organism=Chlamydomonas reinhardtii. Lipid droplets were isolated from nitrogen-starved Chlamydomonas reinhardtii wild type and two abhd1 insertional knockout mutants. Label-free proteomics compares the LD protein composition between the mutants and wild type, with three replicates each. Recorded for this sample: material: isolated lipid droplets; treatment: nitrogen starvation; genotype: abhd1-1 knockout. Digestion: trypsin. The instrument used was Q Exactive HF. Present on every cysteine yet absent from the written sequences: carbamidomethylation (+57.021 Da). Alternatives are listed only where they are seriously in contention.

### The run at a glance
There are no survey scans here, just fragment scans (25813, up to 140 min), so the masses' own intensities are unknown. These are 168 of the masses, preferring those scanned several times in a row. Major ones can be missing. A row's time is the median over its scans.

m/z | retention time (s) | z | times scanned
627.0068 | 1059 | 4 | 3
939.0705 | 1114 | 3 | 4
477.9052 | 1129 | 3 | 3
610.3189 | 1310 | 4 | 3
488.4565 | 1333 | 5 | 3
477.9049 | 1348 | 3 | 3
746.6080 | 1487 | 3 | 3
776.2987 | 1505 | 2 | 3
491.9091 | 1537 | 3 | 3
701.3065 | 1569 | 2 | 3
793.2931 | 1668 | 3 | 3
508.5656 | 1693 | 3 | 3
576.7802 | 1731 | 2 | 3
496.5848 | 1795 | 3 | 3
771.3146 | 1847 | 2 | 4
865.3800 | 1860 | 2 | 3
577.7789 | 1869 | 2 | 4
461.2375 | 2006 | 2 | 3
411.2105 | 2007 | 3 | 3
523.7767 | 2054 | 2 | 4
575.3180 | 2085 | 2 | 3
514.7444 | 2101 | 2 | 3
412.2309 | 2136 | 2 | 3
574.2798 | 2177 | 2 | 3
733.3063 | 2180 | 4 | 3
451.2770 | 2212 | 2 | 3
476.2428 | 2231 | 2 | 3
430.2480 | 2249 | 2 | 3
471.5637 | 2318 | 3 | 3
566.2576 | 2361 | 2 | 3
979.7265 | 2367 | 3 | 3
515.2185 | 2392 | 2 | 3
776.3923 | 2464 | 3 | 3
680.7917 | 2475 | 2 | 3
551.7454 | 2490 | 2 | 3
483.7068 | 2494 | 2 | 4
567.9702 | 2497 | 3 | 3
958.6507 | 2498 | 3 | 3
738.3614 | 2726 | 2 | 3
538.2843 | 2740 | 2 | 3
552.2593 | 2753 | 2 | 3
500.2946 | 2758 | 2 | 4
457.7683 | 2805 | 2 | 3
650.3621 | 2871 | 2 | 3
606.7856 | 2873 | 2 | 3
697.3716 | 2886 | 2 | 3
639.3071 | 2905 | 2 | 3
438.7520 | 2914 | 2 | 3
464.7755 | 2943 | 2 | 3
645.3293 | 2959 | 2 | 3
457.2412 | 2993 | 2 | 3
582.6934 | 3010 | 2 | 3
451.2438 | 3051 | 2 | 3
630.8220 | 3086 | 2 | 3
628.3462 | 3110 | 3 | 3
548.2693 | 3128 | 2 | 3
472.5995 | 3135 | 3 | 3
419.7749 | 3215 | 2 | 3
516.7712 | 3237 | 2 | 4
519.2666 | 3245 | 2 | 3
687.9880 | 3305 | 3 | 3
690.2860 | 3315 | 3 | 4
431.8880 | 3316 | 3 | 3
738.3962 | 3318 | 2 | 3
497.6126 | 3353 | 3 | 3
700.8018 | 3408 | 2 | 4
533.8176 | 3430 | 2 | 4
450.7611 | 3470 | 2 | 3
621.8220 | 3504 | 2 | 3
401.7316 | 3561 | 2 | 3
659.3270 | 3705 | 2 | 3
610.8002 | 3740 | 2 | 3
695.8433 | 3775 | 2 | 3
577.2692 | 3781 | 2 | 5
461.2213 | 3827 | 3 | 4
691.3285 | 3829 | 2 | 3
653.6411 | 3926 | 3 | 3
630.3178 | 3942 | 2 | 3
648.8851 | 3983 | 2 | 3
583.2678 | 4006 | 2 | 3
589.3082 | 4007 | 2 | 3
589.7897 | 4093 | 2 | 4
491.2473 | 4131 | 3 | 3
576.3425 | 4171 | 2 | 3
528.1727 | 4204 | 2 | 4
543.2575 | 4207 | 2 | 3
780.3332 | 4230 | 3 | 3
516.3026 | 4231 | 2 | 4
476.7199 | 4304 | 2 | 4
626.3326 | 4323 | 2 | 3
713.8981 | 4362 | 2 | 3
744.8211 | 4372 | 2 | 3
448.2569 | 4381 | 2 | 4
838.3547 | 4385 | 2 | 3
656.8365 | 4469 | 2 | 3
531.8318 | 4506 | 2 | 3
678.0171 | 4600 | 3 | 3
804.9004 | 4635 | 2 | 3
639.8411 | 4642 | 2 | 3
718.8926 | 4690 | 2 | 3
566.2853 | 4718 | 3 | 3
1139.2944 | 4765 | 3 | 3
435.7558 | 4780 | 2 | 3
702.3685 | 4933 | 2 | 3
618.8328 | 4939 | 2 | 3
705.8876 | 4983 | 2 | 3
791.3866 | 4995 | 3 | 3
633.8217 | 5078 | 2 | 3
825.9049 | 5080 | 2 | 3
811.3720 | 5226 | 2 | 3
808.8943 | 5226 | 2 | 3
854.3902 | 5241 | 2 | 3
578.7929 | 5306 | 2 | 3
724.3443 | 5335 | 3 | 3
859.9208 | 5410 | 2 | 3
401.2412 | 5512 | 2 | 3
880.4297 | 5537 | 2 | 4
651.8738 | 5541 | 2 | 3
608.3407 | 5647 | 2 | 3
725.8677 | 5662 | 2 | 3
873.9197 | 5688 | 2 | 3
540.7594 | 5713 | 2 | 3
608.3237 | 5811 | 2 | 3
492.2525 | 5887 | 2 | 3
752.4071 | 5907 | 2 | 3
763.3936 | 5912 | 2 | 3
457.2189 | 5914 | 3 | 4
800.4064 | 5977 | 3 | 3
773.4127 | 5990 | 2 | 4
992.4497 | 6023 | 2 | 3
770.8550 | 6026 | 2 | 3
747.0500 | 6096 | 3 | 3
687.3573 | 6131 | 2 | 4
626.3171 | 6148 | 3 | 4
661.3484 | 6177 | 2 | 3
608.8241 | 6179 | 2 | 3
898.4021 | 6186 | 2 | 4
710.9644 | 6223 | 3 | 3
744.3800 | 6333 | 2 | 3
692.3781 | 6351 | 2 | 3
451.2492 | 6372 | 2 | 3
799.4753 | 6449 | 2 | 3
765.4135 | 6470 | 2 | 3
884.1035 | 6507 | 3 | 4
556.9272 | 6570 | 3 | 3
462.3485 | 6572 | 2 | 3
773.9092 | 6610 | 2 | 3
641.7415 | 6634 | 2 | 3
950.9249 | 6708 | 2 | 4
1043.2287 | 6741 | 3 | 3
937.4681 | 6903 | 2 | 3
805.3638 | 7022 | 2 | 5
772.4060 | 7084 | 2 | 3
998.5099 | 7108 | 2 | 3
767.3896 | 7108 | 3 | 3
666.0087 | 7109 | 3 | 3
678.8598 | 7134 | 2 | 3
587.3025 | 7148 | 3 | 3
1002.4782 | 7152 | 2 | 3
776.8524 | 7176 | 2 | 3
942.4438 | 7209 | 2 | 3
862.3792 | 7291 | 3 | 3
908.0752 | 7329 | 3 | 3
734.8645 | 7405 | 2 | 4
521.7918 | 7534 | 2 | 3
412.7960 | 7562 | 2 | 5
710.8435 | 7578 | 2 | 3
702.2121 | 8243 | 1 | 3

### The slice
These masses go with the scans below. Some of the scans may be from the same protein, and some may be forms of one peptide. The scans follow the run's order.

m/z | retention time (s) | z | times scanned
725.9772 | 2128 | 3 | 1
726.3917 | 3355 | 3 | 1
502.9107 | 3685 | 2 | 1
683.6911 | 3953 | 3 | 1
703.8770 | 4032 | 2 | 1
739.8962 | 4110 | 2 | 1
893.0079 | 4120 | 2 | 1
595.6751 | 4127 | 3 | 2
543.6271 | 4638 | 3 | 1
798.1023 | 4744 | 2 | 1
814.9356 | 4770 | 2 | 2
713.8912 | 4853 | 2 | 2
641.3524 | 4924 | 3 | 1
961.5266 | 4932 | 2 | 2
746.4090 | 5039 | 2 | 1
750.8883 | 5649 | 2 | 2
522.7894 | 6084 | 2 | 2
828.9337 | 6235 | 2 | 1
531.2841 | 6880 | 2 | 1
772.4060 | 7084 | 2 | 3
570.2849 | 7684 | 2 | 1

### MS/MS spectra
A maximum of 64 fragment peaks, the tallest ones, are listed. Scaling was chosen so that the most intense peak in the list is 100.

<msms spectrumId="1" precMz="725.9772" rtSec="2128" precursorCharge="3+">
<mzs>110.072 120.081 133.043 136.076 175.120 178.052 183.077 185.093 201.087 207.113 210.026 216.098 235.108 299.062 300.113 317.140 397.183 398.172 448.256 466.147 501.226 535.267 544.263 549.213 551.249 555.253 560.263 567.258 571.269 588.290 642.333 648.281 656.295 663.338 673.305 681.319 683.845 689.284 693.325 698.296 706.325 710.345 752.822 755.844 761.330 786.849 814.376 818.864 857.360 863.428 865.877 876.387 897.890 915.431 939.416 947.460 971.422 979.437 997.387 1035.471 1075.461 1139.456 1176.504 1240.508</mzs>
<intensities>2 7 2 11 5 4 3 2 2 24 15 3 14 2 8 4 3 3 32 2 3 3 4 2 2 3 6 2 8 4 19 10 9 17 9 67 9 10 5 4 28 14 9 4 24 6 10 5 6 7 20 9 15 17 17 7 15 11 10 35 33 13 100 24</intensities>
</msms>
What it could be:
1. AYFSATSAHTCTGDGNAM[Oxidation]AAR (90%)
From: Succinate dehydrogenase [ubiquinone] flavoprotein subunit, mitochondrial (CHLRE_14g619133v5, A8HP06)
Ions assigned: 175.120 y(1); 535.267 y(5); 706.325 y(7); 979.437 y(10); 1139.456 y(11); 1240.508 y(12); 689.284 y(13)^2; 897.890 y(18)^2; 971.422 y(19)^2; 235.108 b(2); 642.333 y(7)-CH4SO; 915.431 y(10)-CH4SO; 1075.461 y(11)-CH4SO; 1176.504 y(12)-CH4SO; 865.877 y(18)-CH4SO^2; 939.416 y(19)-CH4SO^2; 207.113 a(2); 397.183 internal TSAH; 398.172 internal YFS; 110.072 imm(H); 120.081 imm(F); 133.043 imm(C(cam)); 136.076 imm(Y)

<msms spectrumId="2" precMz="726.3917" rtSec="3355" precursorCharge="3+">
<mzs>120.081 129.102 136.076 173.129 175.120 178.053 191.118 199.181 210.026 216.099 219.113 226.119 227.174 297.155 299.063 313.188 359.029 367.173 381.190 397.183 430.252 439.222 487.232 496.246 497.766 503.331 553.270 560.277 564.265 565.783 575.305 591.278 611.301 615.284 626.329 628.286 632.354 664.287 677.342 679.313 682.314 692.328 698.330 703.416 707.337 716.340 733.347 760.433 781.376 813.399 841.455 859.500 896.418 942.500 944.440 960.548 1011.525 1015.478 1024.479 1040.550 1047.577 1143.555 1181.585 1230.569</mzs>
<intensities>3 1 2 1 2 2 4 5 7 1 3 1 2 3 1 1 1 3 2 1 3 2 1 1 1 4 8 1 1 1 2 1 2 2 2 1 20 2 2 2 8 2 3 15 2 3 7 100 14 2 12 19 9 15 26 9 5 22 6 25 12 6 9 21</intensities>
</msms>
What it could be:
1. LIYSHNLTSTSTVGAEVTRK (90%)
From: Uncharacterized protein (CHLRE_05g241950v5, A8I528)
Ions assigned: 503.331 y(4); 703.416 y(6); 760.433 y(7); 859.500 y(8); 430.252 y(8)^2; 960.548 y(9); 1047.577 y(10); 227.174 b(2); 841.455 b(7); 942.500 b(8); 129.102 y(1)-H2O; 1011.525 b(9)-H2O; 199.181 a(2); 136.076 imm(Y)

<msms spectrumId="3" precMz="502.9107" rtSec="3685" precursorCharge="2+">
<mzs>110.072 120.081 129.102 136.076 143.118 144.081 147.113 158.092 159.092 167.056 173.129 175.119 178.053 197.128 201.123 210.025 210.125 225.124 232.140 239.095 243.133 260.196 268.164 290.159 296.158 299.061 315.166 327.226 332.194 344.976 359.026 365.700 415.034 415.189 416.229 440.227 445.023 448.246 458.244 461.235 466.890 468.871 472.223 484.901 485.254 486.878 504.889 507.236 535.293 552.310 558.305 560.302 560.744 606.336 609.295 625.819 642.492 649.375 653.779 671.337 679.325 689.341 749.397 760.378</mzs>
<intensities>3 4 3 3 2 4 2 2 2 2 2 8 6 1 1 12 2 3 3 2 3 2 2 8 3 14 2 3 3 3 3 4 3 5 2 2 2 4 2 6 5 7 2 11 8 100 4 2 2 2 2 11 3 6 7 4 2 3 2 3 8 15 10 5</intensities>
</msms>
What it could be: not identified

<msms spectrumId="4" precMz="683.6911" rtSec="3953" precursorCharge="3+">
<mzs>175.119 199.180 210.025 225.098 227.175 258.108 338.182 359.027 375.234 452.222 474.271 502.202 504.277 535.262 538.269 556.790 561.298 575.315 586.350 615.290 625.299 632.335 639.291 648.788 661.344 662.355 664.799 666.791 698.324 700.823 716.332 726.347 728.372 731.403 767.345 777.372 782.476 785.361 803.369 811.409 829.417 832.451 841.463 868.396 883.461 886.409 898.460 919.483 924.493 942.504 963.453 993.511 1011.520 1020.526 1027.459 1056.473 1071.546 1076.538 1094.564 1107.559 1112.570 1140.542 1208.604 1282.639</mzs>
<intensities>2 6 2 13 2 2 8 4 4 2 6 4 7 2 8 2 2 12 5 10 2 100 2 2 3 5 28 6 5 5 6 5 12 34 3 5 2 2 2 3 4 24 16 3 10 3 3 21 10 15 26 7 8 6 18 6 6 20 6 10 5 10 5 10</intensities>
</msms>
Against scan 2, the neutral mass is about 128.10 Da lighter. Shared peaks include that scan's b(2), b(7) and b(8). Shifted by that mass: scan 2's y(4) to 375.234 (y(3) here), y(6) to 575.315 (y(5) here), y(7) to 632.335 (y(6) here), y(8) to 731.403 (y(7) here), y(9) to 832.451 (y(8) here).
What it could be:
1. LIYSHNLTSTSTVGAEVTR (99%)
From: Uncharacterized protein (CHLRE_05g241950v5, A8I528)
Ions assigned: 175.119 y(1); 375.234 y(3); 504.277 y(4); 575.315 y(5); 632.335 y(6); 731.403 y(7); 832.451 y(8); 919.483 y(9); 1020.526 y(10); 1107.559 y(11); 1208.604 y(12); 661.344 y(13)^2; 227.175 b(2); 728.372 b(6); 841.463 b(7); 942.504 b(8); 924.493 b(8)-H2O; 1011.520 b(9)-H2O; 1112.570 b(10)-H2O; 556.790 b(10)-H2O^2; 199.180 a(2); 258.108 internal GAE; 452.222 internal SHNL; 502.202 internal YSHN
Likely interfering peptide: SHIWDTSPM[Oxidation]FK, 2+, precursor 682.82. Ions: 225.098 b(2); 338.182 b(3); 538.269 y(4); 625.299 y(5); 639.291 b(5); 726.347 y(6); 1027.459 y(8); 1140.542 y(9)

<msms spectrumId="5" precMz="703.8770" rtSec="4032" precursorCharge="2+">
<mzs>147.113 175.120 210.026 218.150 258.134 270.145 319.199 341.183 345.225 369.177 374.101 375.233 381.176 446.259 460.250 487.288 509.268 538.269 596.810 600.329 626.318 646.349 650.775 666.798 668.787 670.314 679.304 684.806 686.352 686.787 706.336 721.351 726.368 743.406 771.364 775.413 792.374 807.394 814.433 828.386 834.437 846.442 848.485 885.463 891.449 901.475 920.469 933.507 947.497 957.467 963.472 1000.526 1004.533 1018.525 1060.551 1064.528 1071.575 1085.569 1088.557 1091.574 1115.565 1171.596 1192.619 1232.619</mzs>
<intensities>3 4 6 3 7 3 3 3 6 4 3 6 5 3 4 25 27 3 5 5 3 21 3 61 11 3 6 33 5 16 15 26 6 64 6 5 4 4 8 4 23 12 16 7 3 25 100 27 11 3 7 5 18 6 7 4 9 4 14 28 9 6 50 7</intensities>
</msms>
What it could be:
1. LTTSAVLPDPATAK and a sodium ion in place of a proton (+21.982 Da), position not fixed by the fragments (90%)
From: Uncharacterized protein (CHLRE_05g241950v5, A8I528)
Ions assigned: 147.113 y(1); 218.150 y(2); 319.199 y(3); 487.288 y(5); 721.351 y(7); 834.437 y(8); 933.507 y(9); 1004.533 y(10); 1091.574 y(11); 1192.619 y(12); 596.810 y(12)^2; 920.469 b(9); 1088.557 b(11); 1171.596 b(12)-H2O; 270.145 internal PAT; 341.183 internal PATA

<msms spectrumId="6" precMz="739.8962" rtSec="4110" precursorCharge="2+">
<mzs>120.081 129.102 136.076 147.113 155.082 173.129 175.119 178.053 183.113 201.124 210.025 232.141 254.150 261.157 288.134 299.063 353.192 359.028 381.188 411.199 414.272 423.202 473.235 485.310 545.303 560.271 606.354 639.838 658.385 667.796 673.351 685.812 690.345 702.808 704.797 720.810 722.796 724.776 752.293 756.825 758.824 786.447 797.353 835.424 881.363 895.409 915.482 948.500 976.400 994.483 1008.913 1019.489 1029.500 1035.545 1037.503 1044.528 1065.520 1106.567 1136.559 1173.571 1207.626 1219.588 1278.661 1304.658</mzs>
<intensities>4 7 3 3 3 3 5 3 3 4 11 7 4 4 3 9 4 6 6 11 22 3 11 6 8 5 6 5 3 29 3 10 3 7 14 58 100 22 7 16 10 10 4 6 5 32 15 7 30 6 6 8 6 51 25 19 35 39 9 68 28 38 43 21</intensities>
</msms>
What it could be:
1. VTATASINDVAPGIK with a sodium ion in place of a proton (+21.982 Da) (unlocalised) (90%)
From: Uncharacterized protein (CHLRE_05g241950v5, A8I528)
Ions assigned: 147.113 y(1); 414.272 y(4); 485.310 y(5); 835.424 y(8); 948.500 y(9); 1035.545 y(10); 1106.567 y(11); 1207.626 y(12); 1278.661 y(13); 639.838 y(13)^2; 201.124 b(2); 895.409 b(9); 994.483 b(10); 1065.520 b(11); 1219.588 b(13); 129.102 y(1)-H2O; 183.113 b(2)-H2O; 254.150 b(3)-H2O; 173.129 a(2)

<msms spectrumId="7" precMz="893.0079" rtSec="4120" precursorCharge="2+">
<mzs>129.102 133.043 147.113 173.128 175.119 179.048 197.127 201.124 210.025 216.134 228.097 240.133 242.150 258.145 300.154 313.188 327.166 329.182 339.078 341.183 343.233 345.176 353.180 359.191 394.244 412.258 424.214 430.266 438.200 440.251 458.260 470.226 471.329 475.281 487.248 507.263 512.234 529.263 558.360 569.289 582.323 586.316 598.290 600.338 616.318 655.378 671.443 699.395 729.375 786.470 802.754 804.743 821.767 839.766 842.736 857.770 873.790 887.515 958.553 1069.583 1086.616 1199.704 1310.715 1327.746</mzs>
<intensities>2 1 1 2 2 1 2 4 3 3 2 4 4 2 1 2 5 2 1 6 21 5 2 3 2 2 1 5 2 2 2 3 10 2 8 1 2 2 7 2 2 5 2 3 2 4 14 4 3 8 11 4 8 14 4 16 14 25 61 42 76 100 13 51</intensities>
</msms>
What it could be:
1. VTGSLQLQATDLSKPVK (99%)
From: Uncharacterized protein (CHLRE_05g241950v5, A8I528)
Ions assigned: 147.113 y(1); 343.233 y(3); 471.329 y(4); 558.360 y(5); 671.443 y(6); 786.470 y(7); 887.515 y(8); 958.553 y(9); 1086.616 y(10); 1199.704 y(11); 1327.746 y(12); 201.124 b(2); 258.145 b(3); 345.176 b(4); 458.260 b(5); 586.316 b(6); 699.395 b(7); 129.102 y(1)-H2O; 1069.583 y(10)-NH3; 1310.715 y(12)-NH3; 655.378 y(12)-H2O^2; 240.133 b(3)-H2O; 327.166 b(4)-H2O; 440.251 b(5)-H2O; 569.289 b(6)-NH3; 173.128 a(2); 430.266 a(5); 197.127 internal PV; 216.134 internal SK; 242.150 internal LQ; 313.188 internal LQA; 329.182 internal SLQ; 359.191 internal TGSL; 412.258 internal SKPV

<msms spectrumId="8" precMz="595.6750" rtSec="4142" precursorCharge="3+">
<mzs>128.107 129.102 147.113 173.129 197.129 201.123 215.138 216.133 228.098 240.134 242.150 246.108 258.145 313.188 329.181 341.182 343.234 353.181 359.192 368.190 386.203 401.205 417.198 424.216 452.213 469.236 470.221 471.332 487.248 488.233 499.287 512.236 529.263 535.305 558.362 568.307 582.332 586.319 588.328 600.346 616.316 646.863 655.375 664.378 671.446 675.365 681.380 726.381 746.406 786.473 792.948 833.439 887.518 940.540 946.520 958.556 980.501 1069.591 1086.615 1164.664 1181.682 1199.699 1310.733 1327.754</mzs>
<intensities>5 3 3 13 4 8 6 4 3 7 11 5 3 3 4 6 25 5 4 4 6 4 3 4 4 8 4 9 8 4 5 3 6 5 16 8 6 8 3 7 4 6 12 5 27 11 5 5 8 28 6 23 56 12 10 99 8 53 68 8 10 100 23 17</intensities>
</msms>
Same neutral mass as scan 7, in a different charge state and at about the same time. The peaks in common include scan 7's y(5), y(6), y(7), y(8), y(9), y(10), y(11) and y(12).
What it could be:
1. VTGSLQLQATDLSKPVK (99%)
From: Uncharacterized protein (CHLRE_05g241950v5, A8I528)
Ions assigned: 147.113 y(1); 343.234 y(3); 471.332 y(4); 558.362 y(5); 671.446 y(6); 786.473 y(7); 887.518 y(8); 958.556 y(9); 1086.615 y(10); 1199.699 y(11); 1327.754 y(12); 664.378 y(12)^2; 792.948 y(15)^2; 201.123 b(2); 258.145 b(3); 586.319 b(6); 129.102 y(1)-H2O; 940.540 y(9)-H2O; 1069.591 y(10)-NH3; 1181.682 y(11)-H2O; 1310.733 y(12)-NH3; 655.375 y(12)-H2O^2; 240.134 b(3)-H2O; 568.307 b(6)-H2O; 173.129 a(2); 197.129 internal PV; 216.133 internal SK; 228.098 internal TGS-H2O; 242.150 internal LQ; 246.108 internal TGS; 313.188 internal LQA; 329.181 internal SLQ; 359.192 internal TGSL; 386.203 internal GSLQ; 401.205 internal ATDL; 417.198 internal TDLS

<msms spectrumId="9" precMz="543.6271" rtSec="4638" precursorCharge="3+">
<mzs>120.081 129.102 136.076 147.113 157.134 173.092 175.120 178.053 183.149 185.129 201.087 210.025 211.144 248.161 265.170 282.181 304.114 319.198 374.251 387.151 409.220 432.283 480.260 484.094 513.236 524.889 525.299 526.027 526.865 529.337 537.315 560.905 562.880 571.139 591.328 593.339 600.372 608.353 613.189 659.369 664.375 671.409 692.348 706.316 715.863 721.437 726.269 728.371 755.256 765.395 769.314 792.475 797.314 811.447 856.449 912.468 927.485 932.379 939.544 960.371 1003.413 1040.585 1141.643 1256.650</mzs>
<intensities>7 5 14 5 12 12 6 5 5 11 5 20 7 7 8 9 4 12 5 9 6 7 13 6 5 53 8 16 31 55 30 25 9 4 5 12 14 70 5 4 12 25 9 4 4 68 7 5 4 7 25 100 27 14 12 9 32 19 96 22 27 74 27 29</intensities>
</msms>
What it could be:
1. LATSDTTFALAYARK (99%)
From: Uncharacterized protein (CHLRE_05g241950v5, A8I528)
Ions assigned: 147.113 y(1); 374.251 y(3); 537.315 y(4); 608.353 y(5); 721.437 y(6); 792.475 y(7); 939.544 y(8); 1040.585 y(9); 1141.643 y(10); 185.129 b(2); 129.102 y(1)-H2O; 591.328 y(5)-NH3; 157.134 a(2); 173.092 internal AT; 304.114 internal TSD; 120.081 imm(F); 136.076 imm(Y)

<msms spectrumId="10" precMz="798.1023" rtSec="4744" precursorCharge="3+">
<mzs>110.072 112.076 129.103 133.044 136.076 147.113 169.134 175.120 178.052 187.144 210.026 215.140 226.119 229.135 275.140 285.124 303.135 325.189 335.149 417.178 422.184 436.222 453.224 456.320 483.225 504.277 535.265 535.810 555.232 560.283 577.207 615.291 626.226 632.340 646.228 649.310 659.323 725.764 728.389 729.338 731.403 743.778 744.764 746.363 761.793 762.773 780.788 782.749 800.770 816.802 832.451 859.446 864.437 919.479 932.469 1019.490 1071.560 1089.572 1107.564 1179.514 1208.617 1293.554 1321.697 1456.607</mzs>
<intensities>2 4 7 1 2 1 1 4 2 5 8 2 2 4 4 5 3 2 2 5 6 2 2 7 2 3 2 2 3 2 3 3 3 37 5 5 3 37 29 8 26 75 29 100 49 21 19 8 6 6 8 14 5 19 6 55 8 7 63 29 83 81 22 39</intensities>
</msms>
What it could be:
1. TLKLIYSHNLTSTSTVGAEVTR picked at isotope +1 (98%)
From: Uncharacterized protein (CHLRE_05g241950v5, A8I528)
Ions assigned: 175.120 y(1); 504.277 y(4); 632.340 y(6); 731.403 y(7); 832.451 y(8); 919.479 y(9); 1107.564 y(11); 1208.617 y(12); 1321.697 y(13); 215.140 b(2); 456.320 b(4); 535.810 b(9)^2; 1089.572 y(11)-H2O; 728.389 b(13)-NH3^2; 187.144 a(2); 110.072 imm(H); 136.076 imm(Y)

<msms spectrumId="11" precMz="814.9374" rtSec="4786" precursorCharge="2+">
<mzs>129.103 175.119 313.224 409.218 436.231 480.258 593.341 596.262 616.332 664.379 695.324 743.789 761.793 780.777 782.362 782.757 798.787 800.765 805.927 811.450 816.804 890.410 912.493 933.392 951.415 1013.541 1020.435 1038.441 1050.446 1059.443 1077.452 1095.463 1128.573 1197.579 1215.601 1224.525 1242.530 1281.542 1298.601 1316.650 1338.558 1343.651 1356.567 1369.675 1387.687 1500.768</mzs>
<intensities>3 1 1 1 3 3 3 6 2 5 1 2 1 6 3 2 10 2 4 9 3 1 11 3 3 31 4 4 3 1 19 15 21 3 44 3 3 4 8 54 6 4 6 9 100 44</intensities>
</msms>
What it could be:
1. KLATSDTTFALAYAR (99%)
From: Uncharacterized protein (CHLRE_05g241950v5, A8I528)
Ions assigned: 175.119 y(1); 409.218 y(3); 480.258 y(4); 593.341 y(5); 664.379 y(6); 811.450 y(7); 912.493 y(8); 1013.541 y(9); 1128.573 y(10); 1215.601 y(11); 1316.650 y(12); 1387.687 y(13); 1500.768 y(14); 313.224 b(3); 616.332 b(6); 1369.675 y(13)-H2O; 805.927 prec-H2O^2

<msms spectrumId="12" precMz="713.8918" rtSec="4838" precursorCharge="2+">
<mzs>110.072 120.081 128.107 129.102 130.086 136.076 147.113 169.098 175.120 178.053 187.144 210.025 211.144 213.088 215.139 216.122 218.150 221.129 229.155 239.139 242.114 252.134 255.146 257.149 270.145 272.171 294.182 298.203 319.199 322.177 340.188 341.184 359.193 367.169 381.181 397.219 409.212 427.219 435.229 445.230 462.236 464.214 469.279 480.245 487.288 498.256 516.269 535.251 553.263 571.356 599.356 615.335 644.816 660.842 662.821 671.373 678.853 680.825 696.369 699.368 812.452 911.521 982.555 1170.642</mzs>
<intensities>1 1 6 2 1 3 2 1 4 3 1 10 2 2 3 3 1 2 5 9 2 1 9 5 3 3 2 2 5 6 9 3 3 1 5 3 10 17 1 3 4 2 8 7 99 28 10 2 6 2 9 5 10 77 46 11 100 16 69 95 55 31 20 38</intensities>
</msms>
Relative to scan 5, this peptide measures about 20.03 Da heavier. Shared peaks include that scan's y(1), y(2), y(3) and y(5).
What it could be:
1. [Acetyl]-LTTSAVLPDPATAK (85%)
2. anything else (15%)
From: Uncharacterized protein (CHLRE_05g241950v5, A8I528)
Ions assigned: 147.113 y(1); 218.150 y(2); 319.199 y(3); 487.288 y(5); 699.368 y(7); 812.452 y(8); 911.521 y(9); 982.555 y(10); 1170.642 y(12); 257.149 b(2); 445.230 b(4); 516.269 b(5); 615.335 b(6); 129.102 y(1)-H2O; 130.086 y(1)-NH3; 469.279 y(5)-H2O; 341.184 y(7)-H2O^2; 239.139 b(2)-H2O; 340.188 b(3)-H2O; 427.219 b(4)-H2O; 498.256 b(5)-H2O; 128.107 a(1); 229.155 a(2); 169.098 internal PA; 211.144 internal LP; 213.088 internal PD; 252.134 internal PAT-H2O; 270.145 internal PAT; 359.193 internal TSAV; 553.263 internal PDPATA

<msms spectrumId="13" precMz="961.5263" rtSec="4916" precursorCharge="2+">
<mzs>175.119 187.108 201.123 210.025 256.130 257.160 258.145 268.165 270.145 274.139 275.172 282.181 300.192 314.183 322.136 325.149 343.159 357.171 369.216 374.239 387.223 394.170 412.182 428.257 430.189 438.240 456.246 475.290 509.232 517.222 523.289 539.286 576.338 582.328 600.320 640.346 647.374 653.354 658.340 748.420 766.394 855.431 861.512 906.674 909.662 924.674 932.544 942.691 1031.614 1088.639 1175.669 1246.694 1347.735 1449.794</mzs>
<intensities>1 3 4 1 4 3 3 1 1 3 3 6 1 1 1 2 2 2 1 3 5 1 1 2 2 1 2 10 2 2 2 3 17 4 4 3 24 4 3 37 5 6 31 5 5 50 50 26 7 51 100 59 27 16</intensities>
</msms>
What it could be:
1. LSVSSTTASGVALTATTVQK (99%)
From: Uncharacterized protein (CHLRE_05g241950v5, A8I528)
Ions assigned: 275.172 y(2); 374.239 y(3); 475.290 y(4); 576.338 y(5); 647.374 y(6); 748.420 y(7); 861.512 y(8); 932.544 y(9); 1031.614 y(10); 1088.639 y(11); 1175.669 y(12); 1246.694 y(13); 1347.735 y(14); 201.123 b(2); 300.192 b(3); 387.223 b(4); 257.160 y(2)-H2O; 258.145 y(2)-NH3; 282.181 b(3)-H2O; 369.216 b(4)-H2O; 456.246 b(5)-H2O; 658.340 b(7)-H2O; 187.108 internal SV; 256.130 internal SVS-H2O; 274.139 internal SVS

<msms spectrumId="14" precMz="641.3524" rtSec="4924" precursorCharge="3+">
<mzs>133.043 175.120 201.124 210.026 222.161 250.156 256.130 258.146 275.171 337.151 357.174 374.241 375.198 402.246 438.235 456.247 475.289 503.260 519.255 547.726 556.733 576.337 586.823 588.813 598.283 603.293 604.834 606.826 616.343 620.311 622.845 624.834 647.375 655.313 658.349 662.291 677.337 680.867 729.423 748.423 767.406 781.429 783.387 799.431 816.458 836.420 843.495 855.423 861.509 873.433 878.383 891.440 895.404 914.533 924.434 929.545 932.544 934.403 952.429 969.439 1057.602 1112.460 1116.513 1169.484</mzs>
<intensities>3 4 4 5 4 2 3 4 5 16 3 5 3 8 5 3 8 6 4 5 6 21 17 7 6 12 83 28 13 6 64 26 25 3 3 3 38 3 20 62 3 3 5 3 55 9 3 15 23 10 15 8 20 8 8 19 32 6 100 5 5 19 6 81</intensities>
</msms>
Same neutral mass as scan 13, at another charge and at about the same time. Shared peaks include that scan's y(2), y(3), y(4), y(5), y(6), y(7), y(8) and y(9).
What it could be:
1. LSVSSTTASGVALTATTVQK (99%)
From: Uncharacterized protein (CHLRE_05g241950v5, A8I528)
Ions assigned: 275.171 y(2); 374.241 y(3); 475.289 y(4); 576.337 y(5); 647.375 y(6); 748.423 y(7); 861.509 y(8); 932.544 y(9); 201.124 b(2); 891.440 b(10); 258.146 y(2)-NH3; 843.495 y(8)-H2O; 914.533 y(9)-H2O; 456.247 b(5)-H2O; 658.349 b(7)-H2O; 873.433 b(10)-H2O
Likely interfering peptide: EPQLSLLQAER, 2+, precursor 642.35. Ions: 175.120 y(1); 375.198 y(3); 503.260 y(4); 616.343 y(5); 729.423 y(6); 816.458 y(7); 929.545 y(8); 1057.602 y(9)

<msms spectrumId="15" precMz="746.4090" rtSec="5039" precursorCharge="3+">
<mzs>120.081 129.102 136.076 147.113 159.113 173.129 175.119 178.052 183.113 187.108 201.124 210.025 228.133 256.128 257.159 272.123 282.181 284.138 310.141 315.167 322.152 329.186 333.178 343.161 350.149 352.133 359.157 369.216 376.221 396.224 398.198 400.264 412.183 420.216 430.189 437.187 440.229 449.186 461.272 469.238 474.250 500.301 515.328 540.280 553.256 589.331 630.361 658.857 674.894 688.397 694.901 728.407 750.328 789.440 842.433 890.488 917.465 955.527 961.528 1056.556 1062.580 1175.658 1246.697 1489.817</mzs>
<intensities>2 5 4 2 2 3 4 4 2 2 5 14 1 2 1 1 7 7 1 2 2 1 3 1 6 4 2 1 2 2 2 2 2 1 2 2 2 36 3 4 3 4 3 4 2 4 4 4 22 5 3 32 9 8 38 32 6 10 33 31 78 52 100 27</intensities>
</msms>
What it could be:
1. LSVSSTTASGVALTATTVQKADK picked at isotope +1 (99%)
From: Uncharacterized protein (CHLRE_05g241950v5, A8I528)
Ions assigned: 147.113 y(1); 333.178 y(3); 461.272 y(4); 589.331 y(5); 688.397 y(6); 789.440 y(7); 890.488 y(8); 961.528 y(9); 1062.580 y(10); 1175.658 y(11); 1246.697 y(12); 1489.817 y(15); 201.124 b(2); 474.250 b(5); 129.102 y(1)-H2O; 315.167 y(3)-H2O; 183.113 b(2)-H2O; 282.181 b(3)-H2O; 369.216 b(4)-H2O; 173.129 a(2); 159.113 internal SV-CO; 187.108 internal SV; 228.133 internal VQ; 257.159 internal QK

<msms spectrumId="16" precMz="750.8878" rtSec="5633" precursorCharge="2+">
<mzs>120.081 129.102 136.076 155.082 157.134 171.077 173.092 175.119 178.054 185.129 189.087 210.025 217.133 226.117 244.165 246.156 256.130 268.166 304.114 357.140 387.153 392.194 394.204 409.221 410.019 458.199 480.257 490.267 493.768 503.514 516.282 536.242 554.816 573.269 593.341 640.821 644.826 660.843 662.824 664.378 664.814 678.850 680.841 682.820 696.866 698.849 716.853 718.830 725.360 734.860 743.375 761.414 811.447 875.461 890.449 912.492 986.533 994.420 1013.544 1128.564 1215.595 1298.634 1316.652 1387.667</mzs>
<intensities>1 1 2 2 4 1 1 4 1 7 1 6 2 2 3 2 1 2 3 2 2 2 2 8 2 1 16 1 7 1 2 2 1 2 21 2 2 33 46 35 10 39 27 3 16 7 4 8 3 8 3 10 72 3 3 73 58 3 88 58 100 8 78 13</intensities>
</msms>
Relative to scan 9, this peptide measures about 128.10 Da lighter. Shared peaks include scan 9's b(2). Moved by the same mass: scan 9's y(3) to 246.156 (y(2) here), y(4) to 409.221 (y(3) here), y(5) to 480.257 (y(4) here), y(6) to 593.341 (y(5) here), y(7) to 664.378 (y(6) here).
What it could be:
1. LATSDTTFALAYAR (99%)
From: Uncharacterized protein (CHLRE_05g241950v5, A8I528)
Ions assigned: 175.119 y(1); 246.156 y(2); 409.221 y(3); 480.257 y(4); 593.341 y(5); 664.378 y(6); 811.447 y(7); 912.492 y(8); 1013.544 y(9); 1128.564 y(10); 1215.595 y(11); 1316.652 y(12); 185.129 b(2); 392.194 y(3)-NH3; 1298.634 y(12)-H2O; 268.166 b(3)-H2O; 157.134 a(2); 155.082 internal AT-H2O; 171.077 internal TS-H2O; 173.092 internal AT; 189.087 internal TS; 304.114 internal TSD; 120.081 imm(F); 136.076 imm(Y)

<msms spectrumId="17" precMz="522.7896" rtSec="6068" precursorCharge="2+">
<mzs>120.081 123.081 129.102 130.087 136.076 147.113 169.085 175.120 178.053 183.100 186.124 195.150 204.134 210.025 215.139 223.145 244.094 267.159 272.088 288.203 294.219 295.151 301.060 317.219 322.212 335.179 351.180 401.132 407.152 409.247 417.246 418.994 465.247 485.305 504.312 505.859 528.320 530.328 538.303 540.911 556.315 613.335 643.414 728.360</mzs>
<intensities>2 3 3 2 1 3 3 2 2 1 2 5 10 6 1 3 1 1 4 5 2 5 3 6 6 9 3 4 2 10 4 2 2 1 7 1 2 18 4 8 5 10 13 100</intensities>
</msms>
What it could be:
1. [Delta:H(2)C(2)]-PVVSFGDIGK (90%)
From: Uncharacterized protein (CHLRE_05g241950v5, A8I528)
Ions assigned: 147.113 y(1); 204.134 y(2); 317.219 y(3); 223.145 b(2); 322.212 b(3); 409.247 b(4); 556.315 b(5); 613.335 b(6); 728.360 b(7); 129.102 y(1)-H2O; 130.087 y(1)-NH3; 186.124 y(2)-H2O; 538.303 b(5)-H2O; 195.150 a(2); 294.219 a(3); 528.320 a(5); 120.081 imm(F)

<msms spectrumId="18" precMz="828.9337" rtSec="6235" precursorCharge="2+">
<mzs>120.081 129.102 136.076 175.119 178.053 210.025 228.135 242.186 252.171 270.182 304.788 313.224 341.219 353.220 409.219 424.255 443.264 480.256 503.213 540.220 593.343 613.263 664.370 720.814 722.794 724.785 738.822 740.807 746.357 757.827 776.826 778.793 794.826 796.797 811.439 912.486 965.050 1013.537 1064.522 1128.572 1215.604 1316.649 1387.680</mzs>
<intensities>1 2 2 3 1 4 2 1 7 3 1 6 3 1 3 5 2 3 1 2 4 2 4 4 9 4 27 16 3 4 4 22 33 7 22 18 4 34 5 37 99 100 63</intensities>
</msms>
Against scan 11, the neutral mass is about 27.99 Da heavier. Recurring here: scan 11's y(6), y(7), y(8), y(9), y(10), y(11), y(12) and y(13). Shifted by that mass: scan 11's b(3) to 341.219.
What it could be:
1. K[Formyl]LATSDTTFALAYAR (70%)
2. [Formyl]-KLATSDTTFALAYAR (15%)
3. anything else (15%)
The fragments leave the site open.
From: Uncharacterized protein (CHLRE_05g241950v5, A8I528)
Ions assigned under the best match: 175.119 y(1); 409.219 y(3); 480.256 y(4); 593.343 y(5); 664.370 y(6); 811.439 y(7); 912.486 y(8); 1013.537 y(9); 1128.572 y(10); 1215.604 y(11); 1316.649 y(12); 1387.680 y(13); 270.182 b(2); 341.219 b(3); 1064.522 b(10); 252.171 b(2)-H2O; 424.255 b(4)-H2O; 129.102 a(1); 242.186 a(2); 313.224 a(3); 120.081 imm(F); 136.076 imm(Y)

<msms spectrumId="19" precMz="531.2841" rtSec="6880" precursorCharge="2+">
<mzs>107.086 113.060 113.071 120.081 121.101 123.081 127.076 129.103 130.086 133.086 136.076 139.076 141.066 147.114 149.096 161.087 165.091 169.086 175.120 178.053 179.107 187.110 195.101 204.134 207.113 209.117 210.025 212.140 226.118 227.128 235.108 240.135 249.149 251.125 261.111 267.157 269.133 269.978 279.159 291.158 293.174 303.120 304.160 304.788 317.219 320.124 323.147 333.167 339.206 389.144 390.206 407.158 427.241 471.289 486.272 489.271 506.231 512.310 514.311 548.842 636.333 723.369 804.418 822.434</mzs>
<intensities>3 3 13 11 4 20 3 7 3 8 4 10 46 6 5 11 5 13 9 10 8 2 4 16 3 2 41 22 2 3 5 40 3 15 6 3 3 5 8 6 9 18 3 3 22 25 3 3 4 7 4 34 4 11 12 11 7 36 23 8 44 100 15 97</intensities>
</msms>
Compared with scan 17, the neutral mass is about 16.99 Da heavier. Shared peaks include scan 17's y(1), y(2) and y(3). Shifted by that mass: that scan's b(2) to 240.135, b(3) to 339.206.
What it could be:
1. [Carbamyl]-PVVSFGDIGK (80%)
2. anything else (20%)
From: Uncharacterized protein (CHLRE_05g241950v5, A8I528), if the peptide is right
Ions assigned: 147.114 y(1); 204.134 y(2); 317.219 y(3); 489.271 y(5); 636.333 y(6); 723.369 y(7); 822.434 y(8); 141.066 b(1); 240.135 b(2); 339.206 b(3); 129.103 y(1)-H2O; 130.086 y(1)-NH3; 187.110 y(2)-NH3; 804.418 y(8)-H2O; 113.071 a(1); 212.140 a(2); 207.113 internal SF-CO; 235.108 internal SF; 320.124 internal FGD; 407.158 internal SFGD; 120.081 imm(F)

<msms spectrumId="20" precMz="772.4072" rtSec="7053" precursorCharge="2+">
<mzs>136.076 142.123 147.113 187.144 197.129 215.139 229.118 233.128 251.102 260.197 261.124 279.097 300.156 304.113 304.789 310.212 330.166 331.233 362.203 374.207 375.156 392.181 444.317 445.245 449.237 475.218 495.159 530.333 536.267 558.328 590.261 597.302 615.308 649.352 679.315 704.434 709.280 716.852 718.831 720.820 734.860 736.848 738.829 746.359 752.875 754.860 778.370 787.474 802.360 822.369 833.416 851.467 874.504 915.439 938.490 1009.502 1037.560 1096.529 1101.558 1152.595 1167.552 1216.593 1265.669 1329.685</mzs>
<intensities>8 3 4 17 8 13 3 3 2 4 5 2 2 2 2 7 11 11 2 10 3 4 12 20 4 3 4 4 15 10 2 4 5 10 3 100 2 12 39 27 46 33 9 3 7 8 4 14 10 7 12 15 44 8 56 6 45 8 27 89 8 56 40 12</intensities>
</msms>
What it could be:
1. LTLDYSM[Oxidation]PYLALK (99%)
From: Uncharacterized protein (CHLRE_05g241950v5, A8I528)
Ions assigned: 147.113 y(1); 260.197 y(2); 331.233 y(3); 444.317 y(4); 704.434 y(6); 851.467 y(7); 1101.558 y(9); 1216.593 y(10); 1329.685 y(11); 215.139 b(2); 787.474 y(7)-CH4SO; 874.504 y(8)-CH4SO; 1037.560 y(9)-CH4SO; 1152.595 y(10)-CH4SO; 1265.669 y(11)-CH4SO; 197.129 b(2)-H2O; 310.212 b(3)-H2O; 822.369 b(7)-H2O; 187.144 a(2); 330.166 internal TLD; 374.207 internal PYL; 392.181 internal LDY; 445.245 internal PYLA; 558.328 internal PYLAL; 136.076 imm(Y)

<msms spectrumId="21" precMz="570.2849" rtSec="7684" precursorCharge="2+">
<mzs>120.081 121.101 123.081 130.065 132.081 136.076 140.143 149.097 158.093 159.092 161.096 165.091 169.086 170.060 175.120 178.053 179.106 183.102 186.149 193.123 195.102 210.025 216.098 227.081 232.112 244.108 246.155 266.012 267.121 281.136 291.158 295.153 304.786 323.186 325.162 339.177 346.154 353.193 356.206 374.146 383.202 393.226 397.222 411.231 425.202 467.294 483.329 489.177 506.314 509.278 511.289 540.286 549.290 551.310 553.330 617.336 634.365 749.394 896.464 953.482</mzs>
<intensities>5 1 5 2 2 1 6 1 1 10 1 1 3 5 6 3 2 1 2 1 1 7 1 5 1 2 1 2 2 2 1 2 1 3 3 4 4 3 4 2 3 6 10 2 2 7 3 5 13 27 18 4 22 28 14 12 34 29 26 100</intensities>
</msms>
What it could be:
1. WGFDQLFAR (99%)
From: NADH-ubiquinone oxidoreductase chain 5 (ND5, P08739)
Ions assigned: 175.120 y(1); 246.155 y(2); 393.226 y(3); 506.314 y(4); 634.365 y(5); 749.394 y(6); 896.464 y(7); 953.482 y(8); 244.108 b(2); 158.093 y(1)-NH3; 617.336 y(5)-NH3; 120.081 imm(F); 159.092 imm(W)

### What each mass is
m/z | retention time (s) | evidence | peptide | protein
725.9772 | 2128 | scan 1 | AYFSATSAHTCTGDGNAM[Oxidation]AAR | Succinate dehydrogenase [ubiquinone] flavoprotein subunit, mitochondrial (A8HP06)
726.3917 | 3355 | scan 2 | LIYSHNLTSTSTVGAEVTRK | Uncharacterized protein (A8I528)
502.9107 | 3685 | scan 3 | no label | -
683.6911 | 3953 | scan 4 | LIYSHNLTSTSTVGAEVTR | Uncharacterized protein (A8I528)
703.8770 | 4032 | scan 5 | LTTSAVLPDPATAK and a sodium ion in place of a proton (+21.982 Da), position not fixed by the fragments | Uncharacterized protein (A8I528)
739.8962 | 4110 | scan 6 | VTATASINDVAPGIK with a sodium ion in place of a proton (+21.982 Da) (unlocalised) | Uncharacterized protein (A8I528)
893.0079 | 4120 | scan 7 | VTGSLQLQATDLSKPVK | Uncharacterized protein (A8I528)
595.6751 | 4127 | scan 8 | VTGSLQLQATDLSKPVK | Uncharacterized protein (A8I528)
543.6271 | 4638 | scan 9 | LATSDTTFALAYARK | Uncharacterized protein (A8I528)
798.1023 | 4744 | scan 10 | TLKLIYSHNLTSTSTVGAEVTR picked at isotope +1 | Uncharacterized protein (A8I528)
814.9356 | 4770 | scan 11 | KLATSDTTFALAYAR | Uncharacterized protein (A8I528)
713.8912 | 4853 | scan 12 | [Acetyl]-LTTSAVLPDPATAK | Uncharacterized protein (A8I528)
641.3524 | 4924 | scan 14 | LSVSSTTASGVALTATTVQK | Uncharacterized protein (A8I528)
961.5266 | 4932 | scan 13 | LSVSSTTASGVALTATTVQK | Uncharacterized protein (A8I528)
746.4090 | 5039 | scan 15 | LSVSSTTASGVALTATTVQKADK picked at isotope +1 | Uncharacterized protein (A8I528)
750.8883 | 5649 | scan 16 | LATSDTTFALAYAR | Uncharacterized protein (A8I528)
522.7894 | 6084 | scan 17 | [Delta:H(2)C(2)]-PVVSFGDIGK | Uncharacterized protein (A8I528)
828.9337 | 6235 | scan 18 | K[Formyl]LATSDTTFALAYAR (site uncertain) | Uncharacterized protein (A8I528)
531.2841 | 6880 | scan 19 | [Carbamyl]-PVVSFGDIGK (uncertain) | Uncharacterized protein (A8I528), if the peptide is right
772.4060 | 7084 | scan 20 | LTLDYSM[Oxidation]PYLALK | Uncharacterized protein (A8I528)
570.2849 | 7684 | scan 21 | WGFDQLFAR | ND5

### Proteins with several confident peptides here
- Scans 2, 4, 5, 6, 7, 8, 9, 10, 11, 12, 13, 14, 15, 16, 17, 18 and 20: 13 peptides of Uncharacterized protein (CHLRE_05g241950v5, A8I528). These scans cover residues 2-11, 32-54, 80-121, 184-221 and 252-268 of its 276 residues. Scan 19 may belong here too.